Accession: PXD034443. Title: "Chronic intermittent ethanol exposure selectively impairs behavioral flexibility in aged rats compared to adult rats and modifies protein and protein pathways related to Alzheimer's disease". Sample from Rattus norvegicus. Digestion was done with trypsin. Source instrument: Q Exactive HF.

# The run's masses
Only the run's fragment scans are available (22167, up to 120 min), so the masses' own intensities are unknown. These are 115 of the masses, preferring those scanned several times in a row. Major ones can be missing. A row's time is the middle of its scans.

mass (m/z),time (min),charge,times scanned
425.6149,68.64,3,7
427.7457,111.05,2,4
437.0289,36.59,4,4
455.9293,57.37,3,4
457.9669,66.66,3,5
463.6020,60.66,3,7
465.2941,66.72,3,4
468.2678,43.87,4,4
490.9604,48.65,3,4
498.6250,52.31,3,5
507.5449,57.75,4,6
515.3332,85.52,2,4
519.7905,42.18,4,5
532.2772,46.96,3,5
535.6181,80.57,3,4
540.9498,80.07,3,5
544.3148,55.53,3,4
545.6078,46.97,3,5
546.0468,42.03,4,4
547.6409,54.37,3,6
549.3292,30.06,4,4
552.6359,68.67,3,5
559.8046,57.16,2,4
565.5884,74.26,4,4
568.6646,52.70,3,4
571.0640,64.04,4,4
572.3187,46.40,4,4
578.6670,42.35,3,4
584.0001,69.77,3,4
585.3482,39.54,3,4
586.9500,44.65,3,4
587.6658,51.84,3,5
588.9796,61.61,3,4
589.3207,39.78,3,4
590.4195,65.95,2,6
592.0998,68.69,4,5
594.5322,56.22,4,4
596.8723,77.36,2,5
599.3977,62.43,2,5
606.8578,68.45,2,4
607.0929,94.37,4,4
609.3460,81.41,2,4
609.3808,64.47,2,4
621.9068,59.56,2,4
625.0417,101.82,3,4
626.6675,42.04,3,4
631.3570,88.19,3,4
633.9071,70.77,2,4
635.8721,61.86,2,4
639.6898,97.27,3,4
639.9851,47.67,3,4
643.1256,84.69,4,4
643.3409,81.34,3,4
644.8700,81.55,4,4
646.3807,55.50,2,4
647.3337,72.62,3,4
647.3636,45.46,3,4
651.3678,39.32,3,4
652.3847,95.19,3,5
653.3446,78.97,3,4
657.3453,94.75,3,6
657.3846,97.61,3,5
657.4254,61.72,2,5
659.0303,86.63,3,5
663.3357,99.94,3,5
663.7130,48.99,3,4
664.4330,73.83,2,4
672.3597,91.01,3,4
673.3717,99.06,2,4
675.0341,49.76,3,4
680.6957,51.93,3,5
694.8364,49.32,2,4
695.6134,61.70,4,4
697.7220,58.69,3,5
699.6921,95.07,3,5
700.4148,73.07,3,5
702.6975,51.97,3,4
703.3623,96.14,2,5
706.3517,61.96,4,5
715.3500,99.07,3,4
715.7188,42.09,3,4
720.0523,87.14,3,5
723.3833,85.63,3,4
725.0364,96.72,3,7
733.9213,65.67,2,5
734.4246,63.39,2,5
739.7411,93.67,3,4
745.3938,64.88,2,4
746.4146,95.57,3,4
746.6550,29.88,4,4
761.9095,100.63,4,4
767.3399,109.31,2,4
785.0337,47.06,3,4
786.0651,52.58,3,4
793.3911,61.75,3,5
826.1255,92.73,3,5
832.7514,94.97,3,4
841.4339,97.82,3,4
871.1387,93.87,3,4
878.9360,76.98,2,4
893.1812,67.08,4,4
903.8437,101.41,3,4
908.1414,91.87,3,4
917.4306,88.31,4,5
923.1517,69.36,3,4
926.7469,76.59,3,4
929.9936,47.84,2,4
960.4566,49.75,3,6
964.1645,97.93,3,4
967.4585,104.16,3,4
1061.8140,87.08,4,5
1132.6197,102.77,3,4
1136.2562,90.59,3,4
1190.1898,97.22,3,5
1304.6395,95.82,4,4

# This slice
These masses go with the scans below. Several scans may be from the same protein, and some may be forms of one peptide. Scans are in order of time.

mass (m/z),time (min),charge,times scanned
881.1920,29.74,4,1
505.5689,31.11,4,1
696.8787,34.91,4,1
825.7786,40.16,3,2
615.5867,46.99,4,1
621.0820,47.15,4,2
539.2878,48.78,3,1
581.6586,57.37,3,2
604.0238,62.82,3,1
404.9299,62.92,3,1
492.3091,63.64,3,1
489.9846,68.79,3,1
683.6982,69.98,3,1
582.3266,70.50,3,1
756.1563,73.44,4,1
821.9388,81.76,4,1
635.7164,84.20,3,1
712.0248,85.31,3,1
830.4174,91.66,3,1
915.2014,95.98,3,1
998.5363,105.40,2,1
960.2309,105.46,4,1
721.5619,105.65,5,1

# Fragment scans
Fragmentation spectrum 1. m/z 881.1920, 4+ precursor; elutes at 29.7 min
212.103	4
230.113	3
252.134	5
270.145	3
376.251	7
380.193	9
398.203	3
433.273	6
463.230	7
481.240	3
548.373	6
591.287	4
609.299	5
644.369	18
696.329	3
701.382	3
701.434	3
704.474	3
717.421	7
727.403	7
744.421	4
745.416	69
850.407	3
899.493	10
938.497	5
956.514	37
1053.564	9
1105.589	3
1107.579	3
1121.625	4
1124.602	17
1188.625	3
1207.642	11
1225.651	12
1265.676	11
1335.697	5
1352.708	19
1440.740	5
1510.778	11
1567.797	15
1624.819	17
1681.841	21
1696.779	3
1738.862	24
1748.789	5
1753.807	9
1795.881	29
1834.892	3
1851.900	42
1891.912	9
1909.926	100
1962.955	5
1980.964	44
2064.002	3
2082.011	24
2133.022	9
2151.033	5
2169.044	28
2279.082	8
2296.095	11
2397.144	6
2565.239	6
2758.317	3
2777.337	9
Likeliest peptide: [+304.2071]-AGPNTPGGPATQSTAGGGGGGGGTSGSGSSGERPK[+304.2071] - 99%
Source protein: Kinesin-like protein KIF3C (Kif3c, O55165)
Annotated peaks:
212.103: int(PN)
230.113: int(TQ)
252.134: int(PAT-H2O)
270.145: int(PAT)
376.251: b1
380.193: int(PGGPA)
398.203: int(PATQ)
433.273: b2
481.240: int(PGGPAT)
548.373: y2
644.369: b4
704.474: y3
717.421: a5
727.403: b5-H2O
745.416: b5
899.493: b7
938.497: b8-H2O
956.514: b8
1053.564: b9
1107.579: b10-NH3
1121.625: y8
1124.602: b10
1207.642: b11-H2O
1225.651: b11
1265.676: y10
1335.697: b12-H2O
1352.708: y11
1440.740: b13
1510.778: y13
1567.797: y14
1624.819: y15
1681.841: y16
1738.862: y17
1795.881: y18
1834.892: y19-H2O
1891.912: y20-H2O
1909.926: y20
1962.955: y21-H2O
1980.964: y21
2064.002: y22-H2O
2082.011: y22
2151.033: y23-H2O
2169.044: y23
2279.082: y24-H2O
2296.095: b26-H2O
2777.337: y30

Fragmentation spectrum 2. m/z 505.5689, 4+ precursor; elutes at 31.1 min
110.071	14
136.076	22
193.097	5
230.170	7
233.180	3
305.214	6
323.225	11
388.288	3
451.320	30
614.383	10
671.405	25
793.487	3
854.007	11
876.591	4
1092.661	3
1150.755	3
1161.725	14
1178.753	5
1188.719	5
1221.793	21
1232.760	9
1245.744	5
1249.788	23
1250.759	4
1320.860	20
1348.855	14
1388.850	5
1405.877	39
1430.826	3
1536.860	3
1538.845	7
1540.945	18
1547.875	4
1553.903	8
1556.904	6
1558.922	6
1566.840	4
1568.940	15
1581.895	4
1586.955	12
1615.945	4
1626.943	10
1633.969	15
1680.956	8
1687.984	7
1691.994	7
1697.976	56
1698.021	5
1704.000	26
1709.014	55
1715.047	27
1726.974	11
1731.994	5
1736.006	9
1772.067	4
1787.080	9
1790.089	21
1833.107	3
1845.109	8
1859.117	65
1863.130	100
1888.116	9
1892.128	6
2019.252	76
Likeliest peptide: [+304.2071]-K[+304.2071]RPTSAVGYK[+304.2071] - 99%
Source protein: Kinesin-like protein KIF3C (Kif3c, O55165)
Annotated peaks:
136.076: immonium Y
305.214: whole tag
451.320: y1
614.383: y2
671.405: y3
876.591: b2-NH3
1150.755: a5
1161.725: b5-NH3
1178.753: b5
1221.793: a6
1232.760: b6-NH3
1249.788: b6
1320.860: a7
1348.855: b7
1388.850: b8-NH3
1405.877: b8
1540.945: a9
1568.940: b9
2019.252: prec

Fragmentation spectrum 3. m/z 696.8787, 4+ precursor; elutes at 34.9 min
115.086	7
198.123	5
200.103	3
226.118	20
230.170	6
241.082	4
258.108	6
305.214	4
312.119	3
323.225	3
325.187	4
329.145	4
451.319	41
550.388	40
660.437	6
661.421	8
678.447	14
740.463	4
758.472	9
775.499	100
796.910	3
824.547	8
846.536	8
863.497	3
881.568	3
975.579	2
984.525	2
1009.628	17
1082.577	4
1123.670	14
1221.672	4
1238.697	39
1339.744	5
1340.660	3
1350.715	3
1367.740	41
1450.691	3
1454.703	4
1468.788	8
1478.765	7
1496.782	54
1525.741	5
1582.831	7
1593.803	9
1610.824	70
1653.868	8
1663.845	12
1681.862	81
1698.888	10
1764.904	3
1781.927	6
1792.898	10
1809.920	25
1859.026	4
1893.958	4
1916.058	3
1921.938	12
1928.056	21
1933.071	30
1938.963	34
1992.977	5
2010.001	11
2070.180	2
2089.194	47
Likeliest peptide: [+304.2071]-SK[+304.2071]GQNDEENAQEAPQVK[+304.2071] - 99%
Source protein: Mono-ADP ribosylhydrolase 2 (Macrod2, A0A8I5ZYG2)
Annotated peaks:
198.123: int(PQ-CO)
200.103: int(AQ)
226.118: int(PQ)
258.108: int(QE)
305.214: whole tag
325.187: int(PQV)
329.145: int(AQE)
451.319: y1
550.388: y2
660.437: y3-H2O
661.421: y3-NH3
678.447: y3
758.472: y4-NH3
775.499: y4
796.910: b9-H2O²⁺
824.547: b2
846.536: y5
881.568: b3
975.579: y6
1009.628: b4
1123.670: b5
1221.672: b6-NH3
1238.697: b6
1339.744: a7
1350.715: b7-NH3
1367.740: b7
1468.788: a8
1478.765: b8-H2O
1496.782: b8
1582.831: a9
1593.803: b9-NH3
1610.824: b9
1653.868: a10
1663.845: b10-H2O
1681.862: b10
1781.927: a11
1792.898: b11-NH3
1809.920: b11
1921.938: b12-NH3
1938.963: b12
1992.977: b13-NH3
2010.001: b13

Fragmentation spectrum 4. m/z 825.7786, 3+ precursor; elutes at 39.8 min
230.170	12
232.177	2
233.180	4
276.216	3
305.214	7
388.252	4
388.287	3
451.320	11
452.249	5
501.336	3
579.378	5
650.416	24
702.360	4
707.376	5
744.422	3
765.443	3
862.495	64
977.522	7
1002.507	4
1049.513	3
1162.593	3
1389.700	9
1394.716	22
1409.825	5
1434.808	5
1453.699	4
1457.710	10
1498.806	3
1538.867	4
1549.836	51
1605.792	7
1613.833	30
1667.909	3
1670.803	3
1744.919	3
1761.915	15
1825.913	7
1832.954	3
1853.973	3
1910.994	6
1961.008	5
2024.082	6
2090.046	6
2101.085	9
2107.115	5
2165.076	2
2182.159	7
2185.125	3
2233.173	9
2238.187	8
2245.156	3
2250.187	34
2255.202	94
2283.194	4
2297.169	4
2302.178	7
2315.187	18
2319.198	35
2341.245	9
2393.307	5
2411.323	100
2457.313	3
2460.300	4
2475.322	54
Likeliest peptide: [+304.2071]-M[+15.9949]LGGEEEK[+304.2071]DPDAQK[+304.2071] - 99%
Source protein: Complexin-2 (Cplx2, P84087)
Annotated peaks:
305.214: whole tag
451.320: y1
452.249: b1
501.336: b2-CH4SO
579.378: y2
650.416: y3
744.422: b5-CH4SO
765.443: y4
862.495: y5
977.522: y6
1002.507: b7-CH4SO
1409.825: y7
1434.808: b8-CH4SO
1498.806: b8
1538.867: y8
1549.836: b9-CH4SO
1613.833: b9
1667.909: y9
1761.915: b11-CH4SO
1825.913: b11
1832.954: b12-CH4SO
1853.973: y11
1910.994: y12
1961.008: b13-CH4SO
2024.082: y13
2475.322: prec

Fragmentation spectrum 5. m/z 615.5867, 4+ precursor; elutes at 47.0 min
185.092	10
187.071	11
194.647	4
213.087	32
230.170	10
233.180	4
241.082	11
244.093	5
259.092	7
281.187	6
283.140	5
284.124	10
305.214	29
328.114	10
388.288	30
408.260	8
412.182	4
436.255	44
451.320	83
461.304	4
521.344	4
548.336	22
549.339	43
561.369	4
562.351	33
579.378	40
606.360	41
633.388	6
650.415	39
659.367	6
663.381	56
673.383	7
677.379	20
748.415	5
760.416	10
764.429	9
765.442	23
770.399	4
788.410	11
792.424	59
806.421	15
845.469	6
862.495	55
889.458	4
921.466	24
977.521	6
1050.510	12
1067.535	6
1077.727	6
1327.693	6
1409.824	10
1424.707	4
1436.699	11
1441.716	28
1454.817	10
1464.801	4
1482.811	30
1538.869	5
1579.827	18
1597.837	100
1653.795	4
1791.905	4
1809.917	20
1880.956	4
Against scan 4, the neutral mass is about 16.00 Da lighter. The peaks in common include scan 4's y1, y2, y3, y4, y5, y6, y7 and y8. Shifted by that mass: scan 4's b1 to 436.255, b8 to 1482.811, b9 to 1597.837, b11 to 1809.917.
Likeliest peptide: [+304.2071]-MLGGEEEK[+304.2071]DPDAQK[+304.2071] - 99%
Source protein: Complexin-2 (Cplx2, P84087)
Annotated peaks:
185.092: int(DP-CO)
187.071: int(GE)
213.087: int(DP)
241.082: int(EE-H2O)
244.093: int(GGE)
259.092: int(EE)
284.124: int(PDA)
305.214: whole tag
328.114: int(DPD)
408.260: a1
412.182: int(PDAQ)
436.255: b1
451.320: y1
521.344: a2
548.336: int(K[+304.2071]D)
549.339: b2
561.369: y2-H2O
562.351: y2-NH3
579.378: y2
606.360: b3
633.388: y3-NH3
650.415: y3
659.367: int(EK[+304.2071]D-H2O)
663.381: b4
677.379: int(EK[+304.2071]D)
748.415: y4-NH3
760.416: int(K[+304.2071]DPD)
764.429: a5
765.442: y4
792.424: b5
806.421: int(EEK[+304.2071]D)
845.469: y5-NH3
862.495: y5
921.466: b6
977.521: y6
1050.510: b7
1409.824: y7
1454.817: a8
1464.801: b8-H2O
1482.811: b8
1538.869: y8
1579.827: b9-H2O
1597.837: b9
1791.905: b11-H2O
1809.917: b11
1880.956: b12

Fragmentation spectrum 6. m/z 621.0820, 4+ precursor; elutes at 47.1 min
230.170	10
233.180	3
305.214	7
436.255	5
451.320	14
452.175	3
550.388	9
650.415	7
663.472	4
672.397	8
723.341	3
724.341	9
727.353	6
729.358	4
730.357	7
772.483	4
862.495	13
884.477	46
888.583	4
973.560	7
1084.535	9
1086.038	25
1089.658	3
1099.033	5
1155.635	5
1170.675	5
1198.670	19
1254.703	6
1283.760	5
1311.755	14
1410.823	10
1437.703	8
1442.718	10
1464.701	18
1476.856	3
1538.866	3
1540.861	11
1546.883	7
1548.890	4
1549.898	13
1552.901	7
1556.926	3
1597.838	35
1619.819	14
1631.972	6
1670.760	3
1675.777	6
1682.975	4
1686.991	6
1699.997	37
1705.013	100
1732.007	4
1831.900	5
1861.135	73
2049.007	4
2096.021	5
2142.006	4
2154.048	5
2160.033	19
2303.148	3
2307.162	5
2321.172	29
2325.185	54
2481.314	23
Likeliest peptide: unassigned

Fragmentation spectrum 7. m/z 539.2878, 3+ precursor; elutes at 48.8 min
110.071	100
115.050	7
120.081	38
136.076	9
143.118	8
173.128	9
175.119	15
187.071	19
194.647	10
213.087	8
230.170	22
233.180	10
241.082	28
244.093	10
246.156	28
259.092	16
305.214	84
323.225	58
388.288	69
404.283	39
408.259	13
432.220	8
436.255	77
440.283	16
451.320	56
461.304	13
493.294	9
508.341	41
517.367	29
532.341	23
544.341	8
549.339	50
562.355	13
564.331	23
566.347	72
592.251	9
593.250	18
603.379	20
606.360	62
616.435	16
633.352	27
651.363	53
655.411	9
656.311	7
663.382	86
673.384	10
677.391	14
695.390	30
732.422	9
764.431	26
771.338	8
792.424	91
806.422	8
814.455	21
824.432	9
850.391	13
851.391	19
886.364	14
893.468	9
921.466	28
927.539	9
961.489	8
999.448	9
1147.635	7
Relative to scan 5, the neutral mass is about 843.48 Da lighter. Shared peaks include that scan's b1, b2, b3, b4, b5 and b6. Shifted by that mass: that scan's y7 to 566.347 (y2 here), y8 to 695.390 (y3 here).
Likeliest peptide: [+304.2071]-MLGGEEEK[+304.2071]D - 99%
Source protein: Complexin-2 (Cplx2, P84087)
Annotated peaks:
244.093: int(GGE)
305.214: whole tag
408.259: a1
436.255: b1
549.339: b2
566.347: y2
606.360: b3
663.382: b4
695.390: y3
764.431: a5
792.424: b5
806.422: y4-H2O
824.432: y4
893.468: a6
921.466: b6

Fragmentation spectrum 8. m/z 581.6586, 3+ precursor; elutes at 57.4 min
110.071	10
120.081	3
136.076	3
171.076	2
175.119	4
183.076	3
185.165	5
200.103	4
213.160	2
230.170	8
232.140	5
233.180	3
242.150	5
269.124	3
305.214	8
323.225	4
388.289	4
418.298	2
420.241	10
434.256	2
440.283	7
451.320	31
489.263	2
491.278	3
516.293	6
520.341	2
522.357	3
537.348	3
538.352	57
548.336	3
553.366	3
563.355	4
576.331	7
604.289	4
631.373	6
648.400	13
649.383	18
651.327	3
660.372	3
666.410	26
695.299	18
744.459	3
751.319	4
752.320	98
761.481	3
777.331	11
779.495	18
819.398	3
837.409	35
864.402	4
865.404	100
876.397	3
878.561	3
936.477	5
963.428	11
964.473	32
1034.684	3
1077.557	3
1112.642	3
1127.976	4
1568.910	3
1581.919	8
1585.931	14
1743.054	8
Likeliest peptide: [+304.2071]-DC[+57.0215]DGLVLQSK[+304.2071] - 99%
Source protein: Netrin receptor UNC5C (Unc5c, Q761X5)
Annotated peaks:
185.165: int(LV-CO)
213.160: int(LV)
242.150: int(LQ)
305.214: whole tag
420.241: b1
451.320: y1
520.341: y2-H2O
538.352: y2
648.400: y3-H2O
649.383: y3-NH3
666.410: y3
695.299: b3
752.320: b4
761.481: y4-H2O
779.495: y4
837.409: a5
865.404: b5
878.561: y5
936.477: a6
964.473: b6
1077.557: b7

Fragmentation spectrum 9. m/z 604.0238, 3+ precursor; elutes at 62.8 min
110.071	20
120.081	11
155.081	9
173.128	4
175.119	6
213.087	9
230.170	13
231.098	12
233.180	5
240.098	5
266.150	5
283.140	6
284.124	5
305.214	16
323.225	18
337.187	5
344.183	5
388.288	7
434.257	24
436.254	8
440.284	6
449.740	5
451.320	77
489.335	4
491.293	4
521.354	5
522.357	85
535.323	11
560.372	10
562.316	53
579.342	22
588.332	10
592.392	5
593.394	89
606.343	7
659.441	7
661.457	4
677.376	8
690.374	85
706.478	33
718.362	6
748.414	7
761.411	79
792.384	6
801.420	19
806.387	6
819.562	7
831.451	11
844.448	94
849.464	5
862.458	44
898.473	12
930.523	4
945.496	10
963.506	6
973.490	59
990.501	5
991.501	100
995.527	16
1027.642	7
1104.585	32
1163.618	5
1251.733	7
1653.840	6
Likeliest peptide: [+304.2071]-EQQATELLAAK[+304.2071] - 99%
Source protein: Kinesin-like protein KIF3C (Kif3c, O55165)
Annotated peaks:
213.087: int(TE-H2O)
231.098: int(TE)
305.214: whole tag
344.183: int(TEL)
434.257: b1
451.320: y1
522.357: y2
562.316: b2
593.394: y3
690.374: b3
706.478: y4
761.411: b4
819.562: y5
844.448: b5-H2O
862.458: b5
963.506: a6
973.490: b6-H2O
991.501: b6
1104.585: b7

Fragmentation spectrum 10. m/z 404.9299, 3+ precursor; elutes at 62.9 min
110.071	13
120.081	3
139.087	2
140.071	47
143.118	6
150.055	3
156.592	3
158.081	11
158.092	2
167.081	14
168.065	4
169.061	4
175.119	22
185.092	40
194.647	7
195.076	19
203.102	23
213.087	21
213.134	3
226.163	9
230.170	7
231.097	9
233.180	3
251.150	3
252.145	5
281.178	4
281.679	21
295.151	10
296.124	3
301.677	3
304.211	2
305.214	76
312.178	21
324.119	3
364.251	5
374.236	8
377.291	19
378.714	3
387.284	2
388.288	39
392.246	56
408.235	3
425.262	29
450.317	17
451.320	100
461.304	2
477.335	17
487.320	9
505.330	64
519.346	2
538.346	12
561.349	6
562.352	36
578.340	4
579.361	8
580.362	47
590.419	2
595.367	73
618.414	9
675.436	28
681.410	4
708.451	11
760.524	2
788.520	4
Likeliest peptide: [+304.2071]-SLLGLIHR - 99%
Source protein: Mono-ADP ribosylhydrolase 2 (Macrod2, A0A8I5ZYG2)
Annotated peaks:
110.071: immonium H
156.592: y2²⁺
158.092: y1-NH3
175.119: y1
213.134: y3²⁺
295.151: y2-NH3
305.214: whole tag
312.178: y2
364.251: a1
392.246: b1
408.235: y3-NH3
425.262: y3
477.335: a2
487.320: b2-H2O
505.330: b2
538.346: y4
578.340: y5-NH3
590.419: a3
595.367: y5
618.414: b3
675.436: b4
708.451: y6
760.524: a5
788.520: b5

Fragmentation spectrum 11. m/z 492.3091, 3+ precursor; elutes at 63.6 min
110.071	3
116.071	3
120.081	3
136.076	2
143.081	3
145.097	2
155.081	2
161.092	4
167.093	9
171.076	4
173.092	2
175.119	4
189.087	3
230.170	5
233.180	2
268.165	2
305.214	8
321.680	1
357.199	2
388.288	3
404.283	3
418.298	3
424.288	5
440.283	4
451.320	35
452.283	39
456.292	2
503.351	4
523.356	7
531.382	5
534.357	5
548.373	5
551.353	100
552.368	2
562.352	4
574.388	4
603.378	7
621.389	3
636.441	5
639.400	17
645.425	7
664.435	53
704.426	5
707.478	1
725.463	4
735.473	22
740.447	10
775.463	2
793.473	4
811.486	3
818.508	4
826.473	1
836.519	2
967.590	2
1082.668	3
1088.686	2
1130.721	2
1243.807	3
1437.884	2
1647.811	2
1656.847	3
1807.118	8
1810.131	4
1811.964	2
Likeliest peptide: [+304.2071]-FVIATSTK[+304.2071] - 99%
Source protein: Large ribosomal subunit protein eL6 (Rpl6, P21533)
Annotated peaks:
120.081: immonium F
145.097: int(AT-CO)
155.081: int(AT-H2O)
161.092: int(TS-CO)
171.076: int(TS-H2O)
173.092: int(AT)
189.087: int(TS)
305.214: whole tag
424.288: a1
451.320: y1
452.283: b1
523.356: a2
534.357: y2-H2O
551.353: b2
552.368: y2
621.389: y3-H2O
636.441: a3
639.400: y3
664.435: b3
707.478: a4
735.473: b4
740.447: y4
793.473: y5-H2O
811.486: y5
818.508: b5-H2O
836.519: b5

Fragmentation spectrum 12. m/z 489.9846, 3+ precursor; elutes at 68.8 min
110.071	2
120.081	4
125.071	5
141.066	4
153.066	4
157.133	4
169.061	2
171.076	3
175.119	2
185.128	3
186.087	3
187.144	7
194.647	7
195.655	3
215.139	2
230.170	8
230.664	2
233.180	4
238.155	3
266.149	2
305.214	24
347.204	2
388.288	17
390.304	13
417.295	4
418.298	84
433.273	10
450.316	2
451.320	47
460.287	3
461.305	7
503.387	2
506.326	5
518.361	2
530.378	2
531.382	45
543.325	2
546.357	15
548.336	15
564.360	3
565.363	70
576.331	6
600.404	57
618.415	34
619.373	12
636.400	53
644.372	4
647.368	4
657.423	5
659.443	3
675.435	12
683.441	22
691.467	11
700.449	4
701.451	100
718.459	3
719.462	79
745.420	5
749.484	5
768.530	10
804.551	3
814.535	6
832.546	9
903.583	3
Likeliest peptide: [+304.2071]-IISTLANK[+304.2071] - 99%
Source protein: Fibronectin type III and SPRY domain containing 1-like (Fsd1l, A0A0G2JZ60)
Annotated peaks:
157.133: int(LA-CO)
185.128: int(LA)
186.087: int(AN)
187.144: int(TL-CO)
215.139: int(TL)
305.214: whole tag
390.304: a1
418.298: b1
451.320: y1
503.387: a2
531.382: b2
548.336: y2-NH3
565.363: y2
600.404: b3-H2O
618.415: b3
619.373: y3-NH3
636.400: y3
691.467: a4
701.451: b4-H2O
719.462: b4
749.484: y4
804.551: a5
814.535: b5-H2O
832.546: b5
903.583: b6
Further peaks fit a co-eluting peptide: [+304.2071]-GAILTTM[+15.9949]LATR (3+), giving y1 175.119, y3 347.204, b2 433.273, y4 460.287, b3 546.357, b4 659.443

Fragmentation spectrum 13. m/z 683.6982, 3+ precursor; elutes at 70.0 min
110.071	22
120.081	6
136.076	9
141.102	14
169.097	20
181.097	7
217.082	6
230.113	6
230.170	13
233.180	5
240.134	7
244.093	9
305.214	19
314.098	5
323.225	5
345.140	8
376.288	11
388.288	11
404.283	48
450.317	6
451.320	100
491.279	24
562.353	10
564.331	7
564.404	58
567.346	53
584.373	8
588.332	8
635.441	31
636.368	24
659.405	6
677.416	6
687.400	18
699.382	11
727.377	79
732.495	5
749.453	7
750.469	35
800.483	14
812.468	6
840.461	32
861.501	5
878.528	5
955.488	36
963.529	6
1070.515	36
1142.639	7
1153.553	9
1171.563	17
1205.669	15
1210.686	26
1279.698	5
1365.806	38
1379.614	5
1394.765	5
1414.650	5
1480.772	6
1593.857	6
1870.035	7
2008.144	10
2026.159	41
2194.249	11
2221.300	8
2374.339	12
Likeliest peptide: [+304.2071]-VYC[+57.0215]LDDTQDALK[+304.2071] - 99%
Source protein: Netrin receptor UNC5C (Unc5c, Q761X5)
Annotated peaks:
136.076: immonium Y
217.082: int(DT)
230.113: int(TQ)
244.093: int(QD)
305.214: whole tag
345.140: int(DTQ)
376.288: a1
404.283: b1
451.320: y1
564.404: y2
567.346: b2
635.441: y3
699.382: a3
727.377: b3
750.469: y4
812.468: a4
840.461: b4
861.501: y5-NH3
878.528: y5
955.488: b5
1070.515: b6
1153.553: b7-H2O
1171.563: b7
1414.650: b9

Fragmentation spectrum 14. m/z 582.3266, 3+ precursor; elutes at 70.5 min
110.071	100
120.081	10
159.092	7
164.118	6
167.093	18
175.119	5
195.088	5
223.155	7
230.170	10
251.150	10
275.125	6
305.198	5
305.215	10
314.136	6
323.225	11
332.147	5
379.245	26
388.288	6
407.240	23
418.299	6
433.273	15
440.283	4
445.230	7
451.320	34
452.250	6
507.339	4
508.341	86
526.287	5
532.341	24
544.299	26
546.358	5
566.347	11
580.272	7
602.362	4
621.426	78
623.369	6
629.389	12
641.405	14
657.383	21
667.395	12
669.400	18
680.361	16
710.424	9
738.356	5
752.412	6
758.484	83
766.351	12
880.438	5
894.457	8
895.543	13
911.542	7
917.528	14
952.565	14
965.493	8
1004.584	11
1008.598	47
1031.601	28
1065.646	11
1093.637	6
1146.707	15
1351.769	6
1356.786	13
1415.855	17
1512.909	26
Likeliest peptide: [+304.2071]-M[+15.9949]IDVDALTDK[+304.2071] - 90%
Source protein: Xaa-Pro aminopeptidase 1 (Xpnpep1, O54975)
Annotated peaks:
305.215: whole tag
451.320: y1
452.250: b1
566.347: y2
667.395: y3
680.361: b3
894.457: b5
965.493: b6

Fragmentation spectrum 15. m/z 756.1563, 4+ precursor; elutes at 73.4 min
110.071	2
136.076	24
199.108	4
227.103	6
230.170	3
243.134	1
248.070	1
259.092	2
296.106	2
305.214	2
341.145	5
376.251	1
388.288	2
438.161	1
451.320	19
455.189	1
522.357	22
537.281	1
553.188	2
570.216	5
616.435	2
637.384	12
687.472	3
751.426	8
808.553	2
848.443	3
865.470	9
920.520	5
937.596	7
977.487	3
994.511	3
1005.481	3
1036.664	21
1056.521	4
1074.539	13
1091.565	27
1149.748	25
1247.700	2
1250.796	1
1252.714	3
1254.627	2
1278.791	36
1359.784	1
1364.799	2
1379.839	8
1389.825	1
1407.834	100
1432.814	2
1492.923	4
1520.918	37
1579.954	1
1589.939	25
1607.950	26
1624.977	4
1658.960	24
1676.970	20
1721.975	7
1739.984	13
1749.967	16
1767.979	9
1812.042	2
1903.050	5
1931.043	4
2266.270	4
Likeliest peptide: [+304.2071]-AK[+304.2071]EVLEEISC[+57.0215]YPENNDAK[+304.2071] - 99%
Source protein: Peripheral plasma membrane protein CASK (Cask, Q62915)
Annotated peaks:
136.076: immonium Y
199.108: int(PE-CO)
227.103: int(PE)
243.134: int(LE)
248.070: int(SC[+57.0215])
259.092: int(EE)
305.214: whole tag
341.145: int(PEN)
376.251: b1
451.320: y1
455.189: int(PENN)
522.357: y2
537.281: y7-H2O²⁺
570.216: int(PENND)
637.384: y3
751.426: y4
808.553: b2
848.443: y5-NH3
865.470: y5
937.596: b3
977.487: y6-NH3
994.511: y6
1036.664: b4
1074.539: y7-NH3
1091.565: y7
1149.748: b5
1250.796: a6
1254.627: y8
1278.791: b6
1379.839: a7
1389.825: b7-H2O
1407.834: b7
1492.923: a8
1520.918: b8
1579.954: a9
1589.939: b9-H2O
1607.950: b9
1739.984: a10
1749.967: b10-H2O
1767.979: b10
1903.050: a11
1931.043: b11

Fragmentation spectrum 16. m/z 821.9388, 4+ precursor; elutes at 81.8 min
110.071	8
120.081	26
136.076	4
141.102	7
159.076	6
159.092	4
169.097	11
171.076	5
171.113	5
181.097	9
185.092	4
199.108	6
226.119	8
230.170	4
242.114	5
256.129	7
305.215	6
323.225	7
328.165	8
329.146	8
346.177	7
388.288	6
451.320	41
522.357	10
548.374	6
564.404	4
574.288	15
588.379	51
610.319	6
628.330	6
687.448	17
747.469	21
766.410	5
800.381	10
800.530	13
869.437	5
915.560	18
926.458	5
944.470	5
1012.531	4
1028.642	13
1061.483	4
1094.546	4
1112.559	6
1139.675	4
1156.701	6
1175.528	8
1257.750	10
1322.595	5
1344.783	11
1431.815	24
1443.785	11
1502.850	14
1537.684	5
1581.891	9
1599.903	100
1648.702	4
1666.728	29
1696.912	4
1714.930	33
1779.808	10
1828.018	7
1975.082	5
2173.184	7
Likeliest peptide: SATSPALSTAGPAPTFIDPASSTQLDLVHK[+304.2071] - 99%
Source protein: Rho family-interacting cell polarization regulator 1 (Ripor1, Q4FZU8)
Annotated peaks:
110.071: immonium H
120.081: immonium F
141.102: int(PA-CO)
159.076: b2
169.097: int(PA)
171.113: int(PT-CO)
181.097: int(PT-H2O)
185.092: int(SP)
199.108: int(PT)
226.119: int(AGP)
242.114: b3-H2O
256.129: int(SPA)
305.215: whole tag
328.165: int(PTF-H2O)
329.146: b4-H2O
346.177: int(PTF)
451.320: y1
574.288: int(PTFID)
588.379: y2
610.319: b7-H2O
628.330: b7
687.448: y3
800.530: y4
869.437: b10-H2O
915.560: y5
926.458: b11-H2O
944.470: b11
1028.642: y6
1094.546: b13-H2O
1112.559: b13
1139.675: y7-NH3
1156.701: y7
1257.750: y8
1344.783: y9
1431.815: y10
1502.850: y11
1581.891: y12-H2O
1599.903: y12
1696.912: y13-H2O
1714.930: y13
1828.018: y14
1975.082: y15
2173.184: y17

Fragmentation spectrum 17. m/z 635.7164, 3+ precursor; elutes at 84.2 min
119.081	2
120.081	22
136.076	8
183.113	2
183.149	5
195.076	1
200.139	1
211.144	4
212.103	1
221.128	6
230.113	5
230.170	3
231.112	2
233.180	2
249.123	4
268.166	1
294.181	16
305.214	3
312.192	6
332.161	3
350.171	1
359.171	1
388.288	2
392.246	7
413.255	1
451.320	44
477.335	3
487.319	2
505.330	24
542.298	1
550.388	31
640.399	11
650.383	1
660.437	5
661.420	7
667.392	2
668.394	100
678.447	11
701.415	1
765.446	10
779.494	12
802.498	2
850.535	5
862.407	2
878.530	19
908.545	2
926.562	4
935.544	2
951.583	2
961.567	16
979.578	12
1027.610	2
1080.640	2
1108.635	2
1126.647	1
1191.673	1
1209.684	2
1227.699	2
Likeliest peptide: [+304.2071]-SLYPLTFTQVK[+304.2071] - 99%
Source protein: Beta-galactosidase (Glb1, A6I3N5)
Annotated peaks:
120.081: immonium F
136.076: immonium Y
183.149: int(PL-CO)
211.144: int(PL)
212.103: int(TQ-H2O)
221.128: int(TF-CO)
230.113: int(TQ)
231.112: int(TF-H2O)
249.123: int(TF)
294.181: int(PLT-H2O)
305.214: whole tag
312.192: int(PLT)
332.161: int(TFT-H2O)
350.171: int(TFT)
392.246: b1
413.255: y8³⁺
451.320: y1
477.335: a2
487.319: b2-H2O
505.330: b2
550.388: y2
640.399: a3
650.383: b3-H2O
660.437: y3-H2O
661.420: y3-NH3
668.394: b3
678.447: y3
765.446: b4
779.494: y4
850.535: a5
878.530: b5
908.545: y5-H2O
926.562: y5
951.583: a6
961.567: b6-H2O
979.578: b6
1027.610: y6
1108.635: b7-H2O
1126.647: b7
1209.684: b8-H2O
1227.699: b8

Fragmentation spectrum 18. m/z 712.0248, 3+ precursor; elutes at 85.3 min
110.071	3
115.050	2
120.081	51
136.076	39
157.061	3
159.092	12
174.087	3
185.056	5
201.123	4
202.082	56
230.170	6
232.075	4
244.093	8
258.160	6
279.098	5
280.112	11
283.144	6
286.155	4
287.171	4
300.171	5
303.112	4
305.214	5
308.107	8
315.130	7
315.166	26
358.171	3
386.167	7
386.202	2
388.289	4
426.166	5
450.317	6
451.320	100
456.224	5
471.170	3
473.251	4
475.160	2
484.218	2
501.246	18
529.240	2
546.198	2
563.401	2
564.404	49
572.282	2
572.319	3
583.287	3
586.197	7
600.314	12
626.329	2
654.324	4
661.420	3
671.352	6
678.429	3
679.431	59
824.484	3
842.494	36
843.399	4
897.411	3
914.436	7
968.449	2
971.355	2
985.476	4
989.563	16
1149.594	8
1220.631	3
Likeliest peptide: SNIWVAGDAAC[+57.0215]FYDIK[+304.2071] - 99%
Source protein: Apoptosis-inducing factor 1, mitochondrial (Aifm1, Q9JM53)
Annotated peaks:
120.081: immonium F
136.076: immonium Y
159.092: immonium W
174.087: a2
185.056: b2-NH3
202.082: b2
232.075: int(AC[+57.0215])
244.093: int(AGD)
258.160: int(WV-CO)
279.098: int(YD)
280.112: int(C[+57.0215]F-CO)
286.155: int(WV)
287.171: a3
300.171: int(IW)
303.112: int(AAC[+57.0215])
305.214: whole tag
308.107: int(C[+57.0215]F)
315.130: int(AGDA)
315.166: b3
426.166: int(FYD)
451.320: y1
471.170: int(C[+57.0215]FY)
473.251: a4
484.218: b4-NH3
501.246: b4
564.404: y2
572.319: a5
583.287: b5-NH3
586.197: int(C[+57.0215]FYD)
600.314: b5
654.324: b6-NH3
661.420: y3-H2O
671.352: b6
679.431: y3
824.484: y4-H2O
842.494: y4
843.399: b8
897.411: b9-NH3
914.436: b9
968.449: b10-NH3
985.476: b10
989.563: y5
1149.594: y6
1220.631: y7

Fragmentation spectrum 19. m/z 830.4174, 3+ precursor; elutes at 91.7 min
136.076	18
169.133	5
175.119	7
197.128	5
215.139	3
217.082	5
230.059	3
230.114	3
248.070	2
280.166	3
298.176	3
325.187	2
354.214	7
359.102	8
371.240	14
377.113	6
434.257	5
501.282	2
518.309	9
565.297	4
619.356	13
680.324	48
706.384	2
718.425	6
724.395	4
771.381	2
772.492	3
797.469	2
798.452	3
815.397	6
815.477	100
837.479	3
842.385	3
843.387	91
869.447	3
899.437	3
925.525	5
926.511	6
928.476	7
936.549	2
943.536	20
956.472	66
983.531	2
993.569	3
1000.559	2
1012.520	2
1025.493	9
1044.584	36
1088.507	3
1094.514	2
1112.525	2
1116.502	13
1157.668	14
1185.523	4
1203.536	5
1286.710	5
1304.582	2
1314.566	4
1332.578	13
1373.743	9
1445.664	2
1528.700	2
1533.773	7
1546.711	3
Likeliest peptide: [+304.2071]-EMDYIC[+57.0215]SELTQPVTFPVR - 99%
Source protein: Family with sequence similarity 151, member B (Fam151b, A0ABZ3NNM5)
Annotated peaks:
136.076: immonium Y
169.133: int(PV-CO)
175.119: y1
197.128: int(PV)
215.139: int(LT)
217.082: int(SE)
230.059: int(C[+57.0215]S-H2O)
230.114: int(TQ)
248.070: int(C[+57.0215]S)
280.166: int(PVT-H2O)
298.176: int(PVT)
325.187: int(QPV)
354.214: y3-NH3
359.102: int(C[+57.0215]SE-H2O)
371.240: y3
377.113: int(C[+57.0215]SE)
434.257: b1
501.282: y4-NH3
518.309: y4
565.297: b2
619.356: y5
680.324: b3
718.425: y6
797.469: y7-H2O
798.452: y7-NH3
815.397: a4
815.477: y7
843.387: b4
925.525: y8-H2O
926.511: y8-NH3
928.476: a5
943.536: y8
956.472: b5
1044.584: y9
1088.507: a6
1116.502: b6
1157.668: y10
1185.523: b7-H2O
1203.536: b7
1286.710: y11
1304.582: a8
1314.566: b8-H2O
1332.578: b8
1373.743: y12
1445.664: b9
1528.700: b10-H2O
1533.773: y13
1546.711: b10
Further peaks fit a co-eluting peptide: [+304.2071]-FANSLVGVQQQLQAFNTYR (3+), giving b4 724.395, y6 771.381, b5 837.479, y7 899.437, b6 936.549, b7 993.569, y8 1012.520

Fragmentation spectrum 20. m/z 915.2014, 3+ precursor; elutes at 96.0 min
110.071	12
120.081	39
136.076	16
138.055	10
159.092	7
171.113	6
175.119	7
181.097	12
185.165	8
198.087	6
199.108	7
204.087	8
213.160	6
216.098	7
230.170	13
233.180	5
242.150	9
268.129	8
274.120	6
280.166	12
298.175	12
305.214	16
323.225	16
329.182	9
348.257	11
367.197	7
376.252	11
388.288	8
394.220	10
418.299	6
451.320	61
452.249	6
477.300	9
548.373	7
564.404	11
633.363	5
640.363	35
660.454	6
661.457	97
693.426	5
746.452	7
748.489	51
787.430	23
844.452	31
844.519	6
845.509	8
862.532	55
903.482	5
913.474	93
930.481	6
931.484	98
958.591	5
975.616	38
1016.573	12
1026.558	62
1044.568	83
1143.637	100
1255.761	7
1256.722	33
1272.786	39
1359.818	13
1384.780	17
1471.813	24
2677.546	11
Likeliest peptide: [+304.2071]-ATYFGSIVLQSPTVINSPLK[+304.2071] - 99%
Source protein: Phospholipid transfer protein (Pltp, E9PSP1)
Annotated peaks:
120.081: immonium F
136.076: immonium Y
171.113: int(PT-CO)
181.097: int(PT-H2O)
185.165: int(IV-CO)
198.087: int(QS-H2O)
199.108: int(PT)
213.160: int(IV)
216.098: int(QS)
242.150: int(LQ)
280.166: int(PTV-H2O)
298.175: int(PTV)
305.214: whole tag
329.182: int(LQS)
348.257: a1
376.252: b1
451.320: y1
477.300: b2
564.404: y2
640.363: b3
661.457: y3
748.489: y4
787.430: b4
844.452: b5
844.519: y5-H2O
845.509: y5-NH3
862.532: y5
913.474: b6-H2O
931.484: b6
958.591: y6-NH3
975.616: y6
1016.573: a7
1026.558: b7-H2O
1044.568: b7
1143.637: b8
1255.761: y9-NH3
1256.722: b9
1272.786: y9
1359.818: y10
1384.780: b10
1471.813: b11

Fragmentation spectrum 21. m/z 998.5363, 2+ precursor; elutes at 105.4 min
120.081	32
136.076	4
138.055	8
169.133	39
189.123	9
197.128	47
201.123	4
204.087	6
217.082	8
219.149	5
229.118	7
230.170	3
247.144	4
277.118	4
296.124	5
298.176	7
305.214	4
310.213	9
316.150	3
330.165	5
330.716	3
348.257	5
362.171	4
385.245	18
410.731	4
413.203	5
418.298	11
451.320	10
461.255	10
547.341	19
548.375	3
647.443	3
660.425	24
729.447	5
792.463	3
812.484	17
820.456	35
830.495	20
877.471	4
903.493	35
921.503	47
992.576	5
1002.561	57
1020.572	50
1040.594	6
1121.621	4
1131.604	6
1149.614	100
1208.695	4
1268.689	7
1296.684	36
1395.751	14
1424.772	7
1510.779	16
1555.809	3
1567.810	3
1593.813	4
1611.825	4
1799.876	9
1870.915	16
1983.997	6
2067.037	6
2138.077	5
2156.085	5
Likeliest peptide: [+304.2071]-LELC[+57.0215]TVEFVDTPVIG - 99%
Source protein: Beta-galactosidase (Glb1, A6I3N5)
Annotated peaks:
120.081: immonium F
169.133: int(PV-CO)
189.123: y2
197.128: int(PV)
201.123: int(TV)
217.082: int(DT)
219.149: int(FV-CO)
229.118: int(VE)
247.144: int(FV)
277.118: int(EF)
298.176: int(TPV)
305.214: whole tag
310.213: int(PVI)
316.150: int(VDT)
330.165: int(TVE)
362.171: int(FVD)
385.245: y4
413.203: int(VDTP)
418.298: b1
547.341: b2
660.425: b3
792.463: a4
820.456: b4
903.493: b5-H2O
921.503: b5
992.576: a6
1002.561: b6-H2O
1020.572: b6
1121.621: a7
1131.604: b7-H2O
1149.614: b7
1268.689: a8
1296.684: b8
1395.751: b9
1510.779: b10
1593.813: b11-H2O
1611.825: b11

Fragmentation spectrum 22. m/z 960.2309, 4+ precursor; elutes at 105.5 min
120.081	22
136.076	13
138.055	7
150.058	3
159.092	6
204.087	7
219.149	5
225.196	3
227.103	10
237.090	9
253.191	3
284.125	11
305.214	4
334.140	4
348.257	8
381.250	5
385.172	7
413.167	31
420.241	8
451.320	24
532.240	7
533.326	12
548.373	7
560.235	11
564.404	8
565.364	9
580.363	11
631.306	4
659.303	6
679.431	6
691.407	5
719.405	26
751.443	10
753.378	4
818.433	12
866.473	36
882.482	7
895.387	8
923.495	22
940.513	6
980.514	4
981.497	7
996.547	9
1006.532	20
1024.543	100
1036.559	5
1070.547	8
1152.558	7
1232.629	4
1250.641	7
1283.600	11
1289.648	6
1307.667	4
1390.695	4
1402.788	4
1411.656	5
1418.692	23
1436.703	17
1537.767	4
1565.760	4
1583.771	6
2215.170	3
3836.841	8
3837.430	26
Likeliest peptide: [+304.2071]-GGGVNEYGNMGAM[+15.9949]AVTLAQTLGQNLGMMWNK[+304.2071] - 85%
Source protein: ADAM metallopeptidase domain 11 (Adam11, D4A6U1)
Annotated peaks:
136.076: immonium Y
159.092: immonium W
305.214: whole tag
451.320: y1
565.364: y2
751.443: y3
818.433: b6
882.482: y4
981.497: b7
1070.547: y6
1152.558: b9
1283.600: b10
1411.656: b12

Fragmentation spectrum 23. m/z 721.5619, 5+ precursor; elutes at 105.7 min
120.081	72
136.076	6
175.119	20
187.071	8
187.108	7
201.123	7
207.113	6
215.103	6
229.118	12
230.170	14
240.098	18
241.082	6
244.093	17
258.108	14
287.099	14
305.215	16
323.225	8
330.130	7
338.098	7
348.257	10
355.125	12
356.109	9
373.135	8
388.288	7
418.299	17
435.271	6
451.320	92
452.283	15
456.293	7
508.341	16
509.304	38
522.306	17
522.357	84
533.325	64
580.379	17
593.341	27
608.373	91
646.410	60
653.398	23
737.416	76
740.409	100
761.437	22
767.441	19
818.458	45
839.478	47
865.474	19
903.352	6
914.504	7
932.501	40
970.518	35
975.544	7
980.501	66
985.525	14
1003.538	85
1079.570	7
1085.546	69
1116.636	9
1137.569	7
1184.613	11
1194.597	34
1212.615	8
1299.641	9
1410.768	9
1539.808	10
Likeliest peptide: [+304.2071]-LDLN[+0.9840]GNALGEEGC[+57.0215]EQLQEVLDSFNMAK[+304.2071] - 99%
Source protein: Ran GTPase-activating protein 1 (Rangap1, A0A0G2K5R3)
Annotated peaks:
120.081: immonium F
287.099: int(N[+0.9840]GN)
305.215: whole tag
373.135: int(GEEG)
418.299: b1
451.320: y1
522.357: y2
533.325: b2
646.410: b3
653.398: y3
761.437: b4
767.441: y4
818.458: b5
914.504: y5
932.501: b6
975.544: a7
985.525: b7-H2O
1003.538: b7
1212.615: y8-NH3

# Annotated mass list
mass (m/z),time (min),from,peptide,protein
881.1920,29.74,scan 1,[+304.2071]-AGPNTPGGPATQSTAGGGGGGGGTSGSGSSGERPK[+304.2071],Kif3c
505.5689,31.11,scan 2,[+304.2071]-K[+304.2071]RPTSAVGYK[+304.2071],Kif3c
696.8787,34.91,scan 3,[+304.2071]-SK[+304.2071]GQNDEENAQEAPQVK[+304.2071],Macrod2
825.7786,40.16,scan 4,[+304.2071]-M[+15.9949]LGGEEEK[+304.2071]DPDAQK[+304.2071],Cplx2
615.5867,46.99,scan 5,[+304.2071]-MLGGEEEK[+304.2071]DPDAQK[+304.2071],Cplx2
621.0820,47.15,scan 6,not assigned,-
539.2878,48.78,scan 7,[+304.2071]-MLGGEEEK[+304.2071]D,Cplx2
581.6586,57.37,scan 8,[+304.2071]-DC[+57.0215]DGLVLQSK[+304.2071],Unc5c
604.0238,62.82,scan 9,[+304.2071]-EQQATELLAAK[+304.2071],Kif3c
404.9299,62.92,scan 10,[+304.2071]-SLLGLIHR,Macrod2
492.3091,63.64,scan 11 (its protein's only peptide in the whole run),[+304.2071]-FVIATSTK[+304.2071],Rpl6 (rests on one peptide)
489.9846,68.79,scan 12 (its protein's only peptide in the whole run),[+304.2071]-IISTLANK[+304.2071],Fsd1l (rests on one peptide)
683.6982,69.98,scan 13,[+304.2071]-VYC[+57.0215]LDDTQDALK[+304.2071],Unc5c
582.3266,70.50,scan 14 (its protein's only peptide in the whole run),[+304.2071]-M[+15.9949]IDVDALTDK[+304.2071],Xpnpep1 (rests on one peptide)
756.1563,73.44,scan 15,[+304.2071]-AK[+304.2071]EVLEEISC[+57.0215]YPENNDAK[+304.2071],Cask
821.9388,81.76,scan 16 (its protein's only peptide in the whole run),SATSPALSTAGPAPTFIDPASSTQLDLVHK[+304.2071],Ripor1 (rests on one peptide)
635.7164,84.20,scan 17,[+304.2071]-SLYPLTFTQVK[+304.2071],Glb1
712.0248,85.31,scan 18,SNIWVAGDAAC[+57.0215]FYDIK[+304.2071],Aifm1
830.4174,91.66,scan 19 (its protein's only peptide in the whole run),[+304.2071]-EMDYIC[+57.0215]SELTQPVTFPVR,Fam151b (rests on one peptide)
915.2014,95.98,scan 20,[+304.2071]-ATYFGSIVLQSPTVINSPLK[+304.2071],Pltp
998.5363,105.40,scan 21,[+304.2071]-LELC[+57.0215]TVEFVDTPVIG,Glb1
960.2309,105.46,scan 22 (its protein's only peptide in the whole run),[+304.2071]-GGGVNEYGNMGAM[+15.9949]AVTLAQTLGQNLGMMWNK[+304.2071],Adam11 (rests on one peptide)
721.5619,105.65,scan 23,[+304.2071]-LDLN[+0.9840]GNALGEEGC[+57.0215]EQLQEVLDSFNMAK[+304.2071],Rangap1

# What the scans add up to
- Scans 1, 2 and 9: 3 peptides of Kinesin-like protein KIF3C (Kif3c, O55165). These scans cover residues 256-290, 505-515 and 678-687 of its 796 residues.
- Scans 3 and 10: 2 peptides of Mono-ADP ribosylhydrolase 2 (Macrod2, A0A8I5ZYG2). These scans cover residues 49-65 and 320-327 of its 481 residues.
- Scans 4, 5 and 7: 2 peptides of Complexin-2 (Cplx2, P84087). These scans cover residues 19-32 of its 134 residues.
- Scans 8 and 13: 2 peptides of Netrin receptor UNC5C (Unc5c, Q761X5). These scans cover residues 351-360 and 701-712 of its 931 residues.
- Scans 17 and 21: 2 peptides of Beta-galactosidase (Glb1, A6I3N5). These scans cover residues 401-411 and 633-647 of its 647 residues.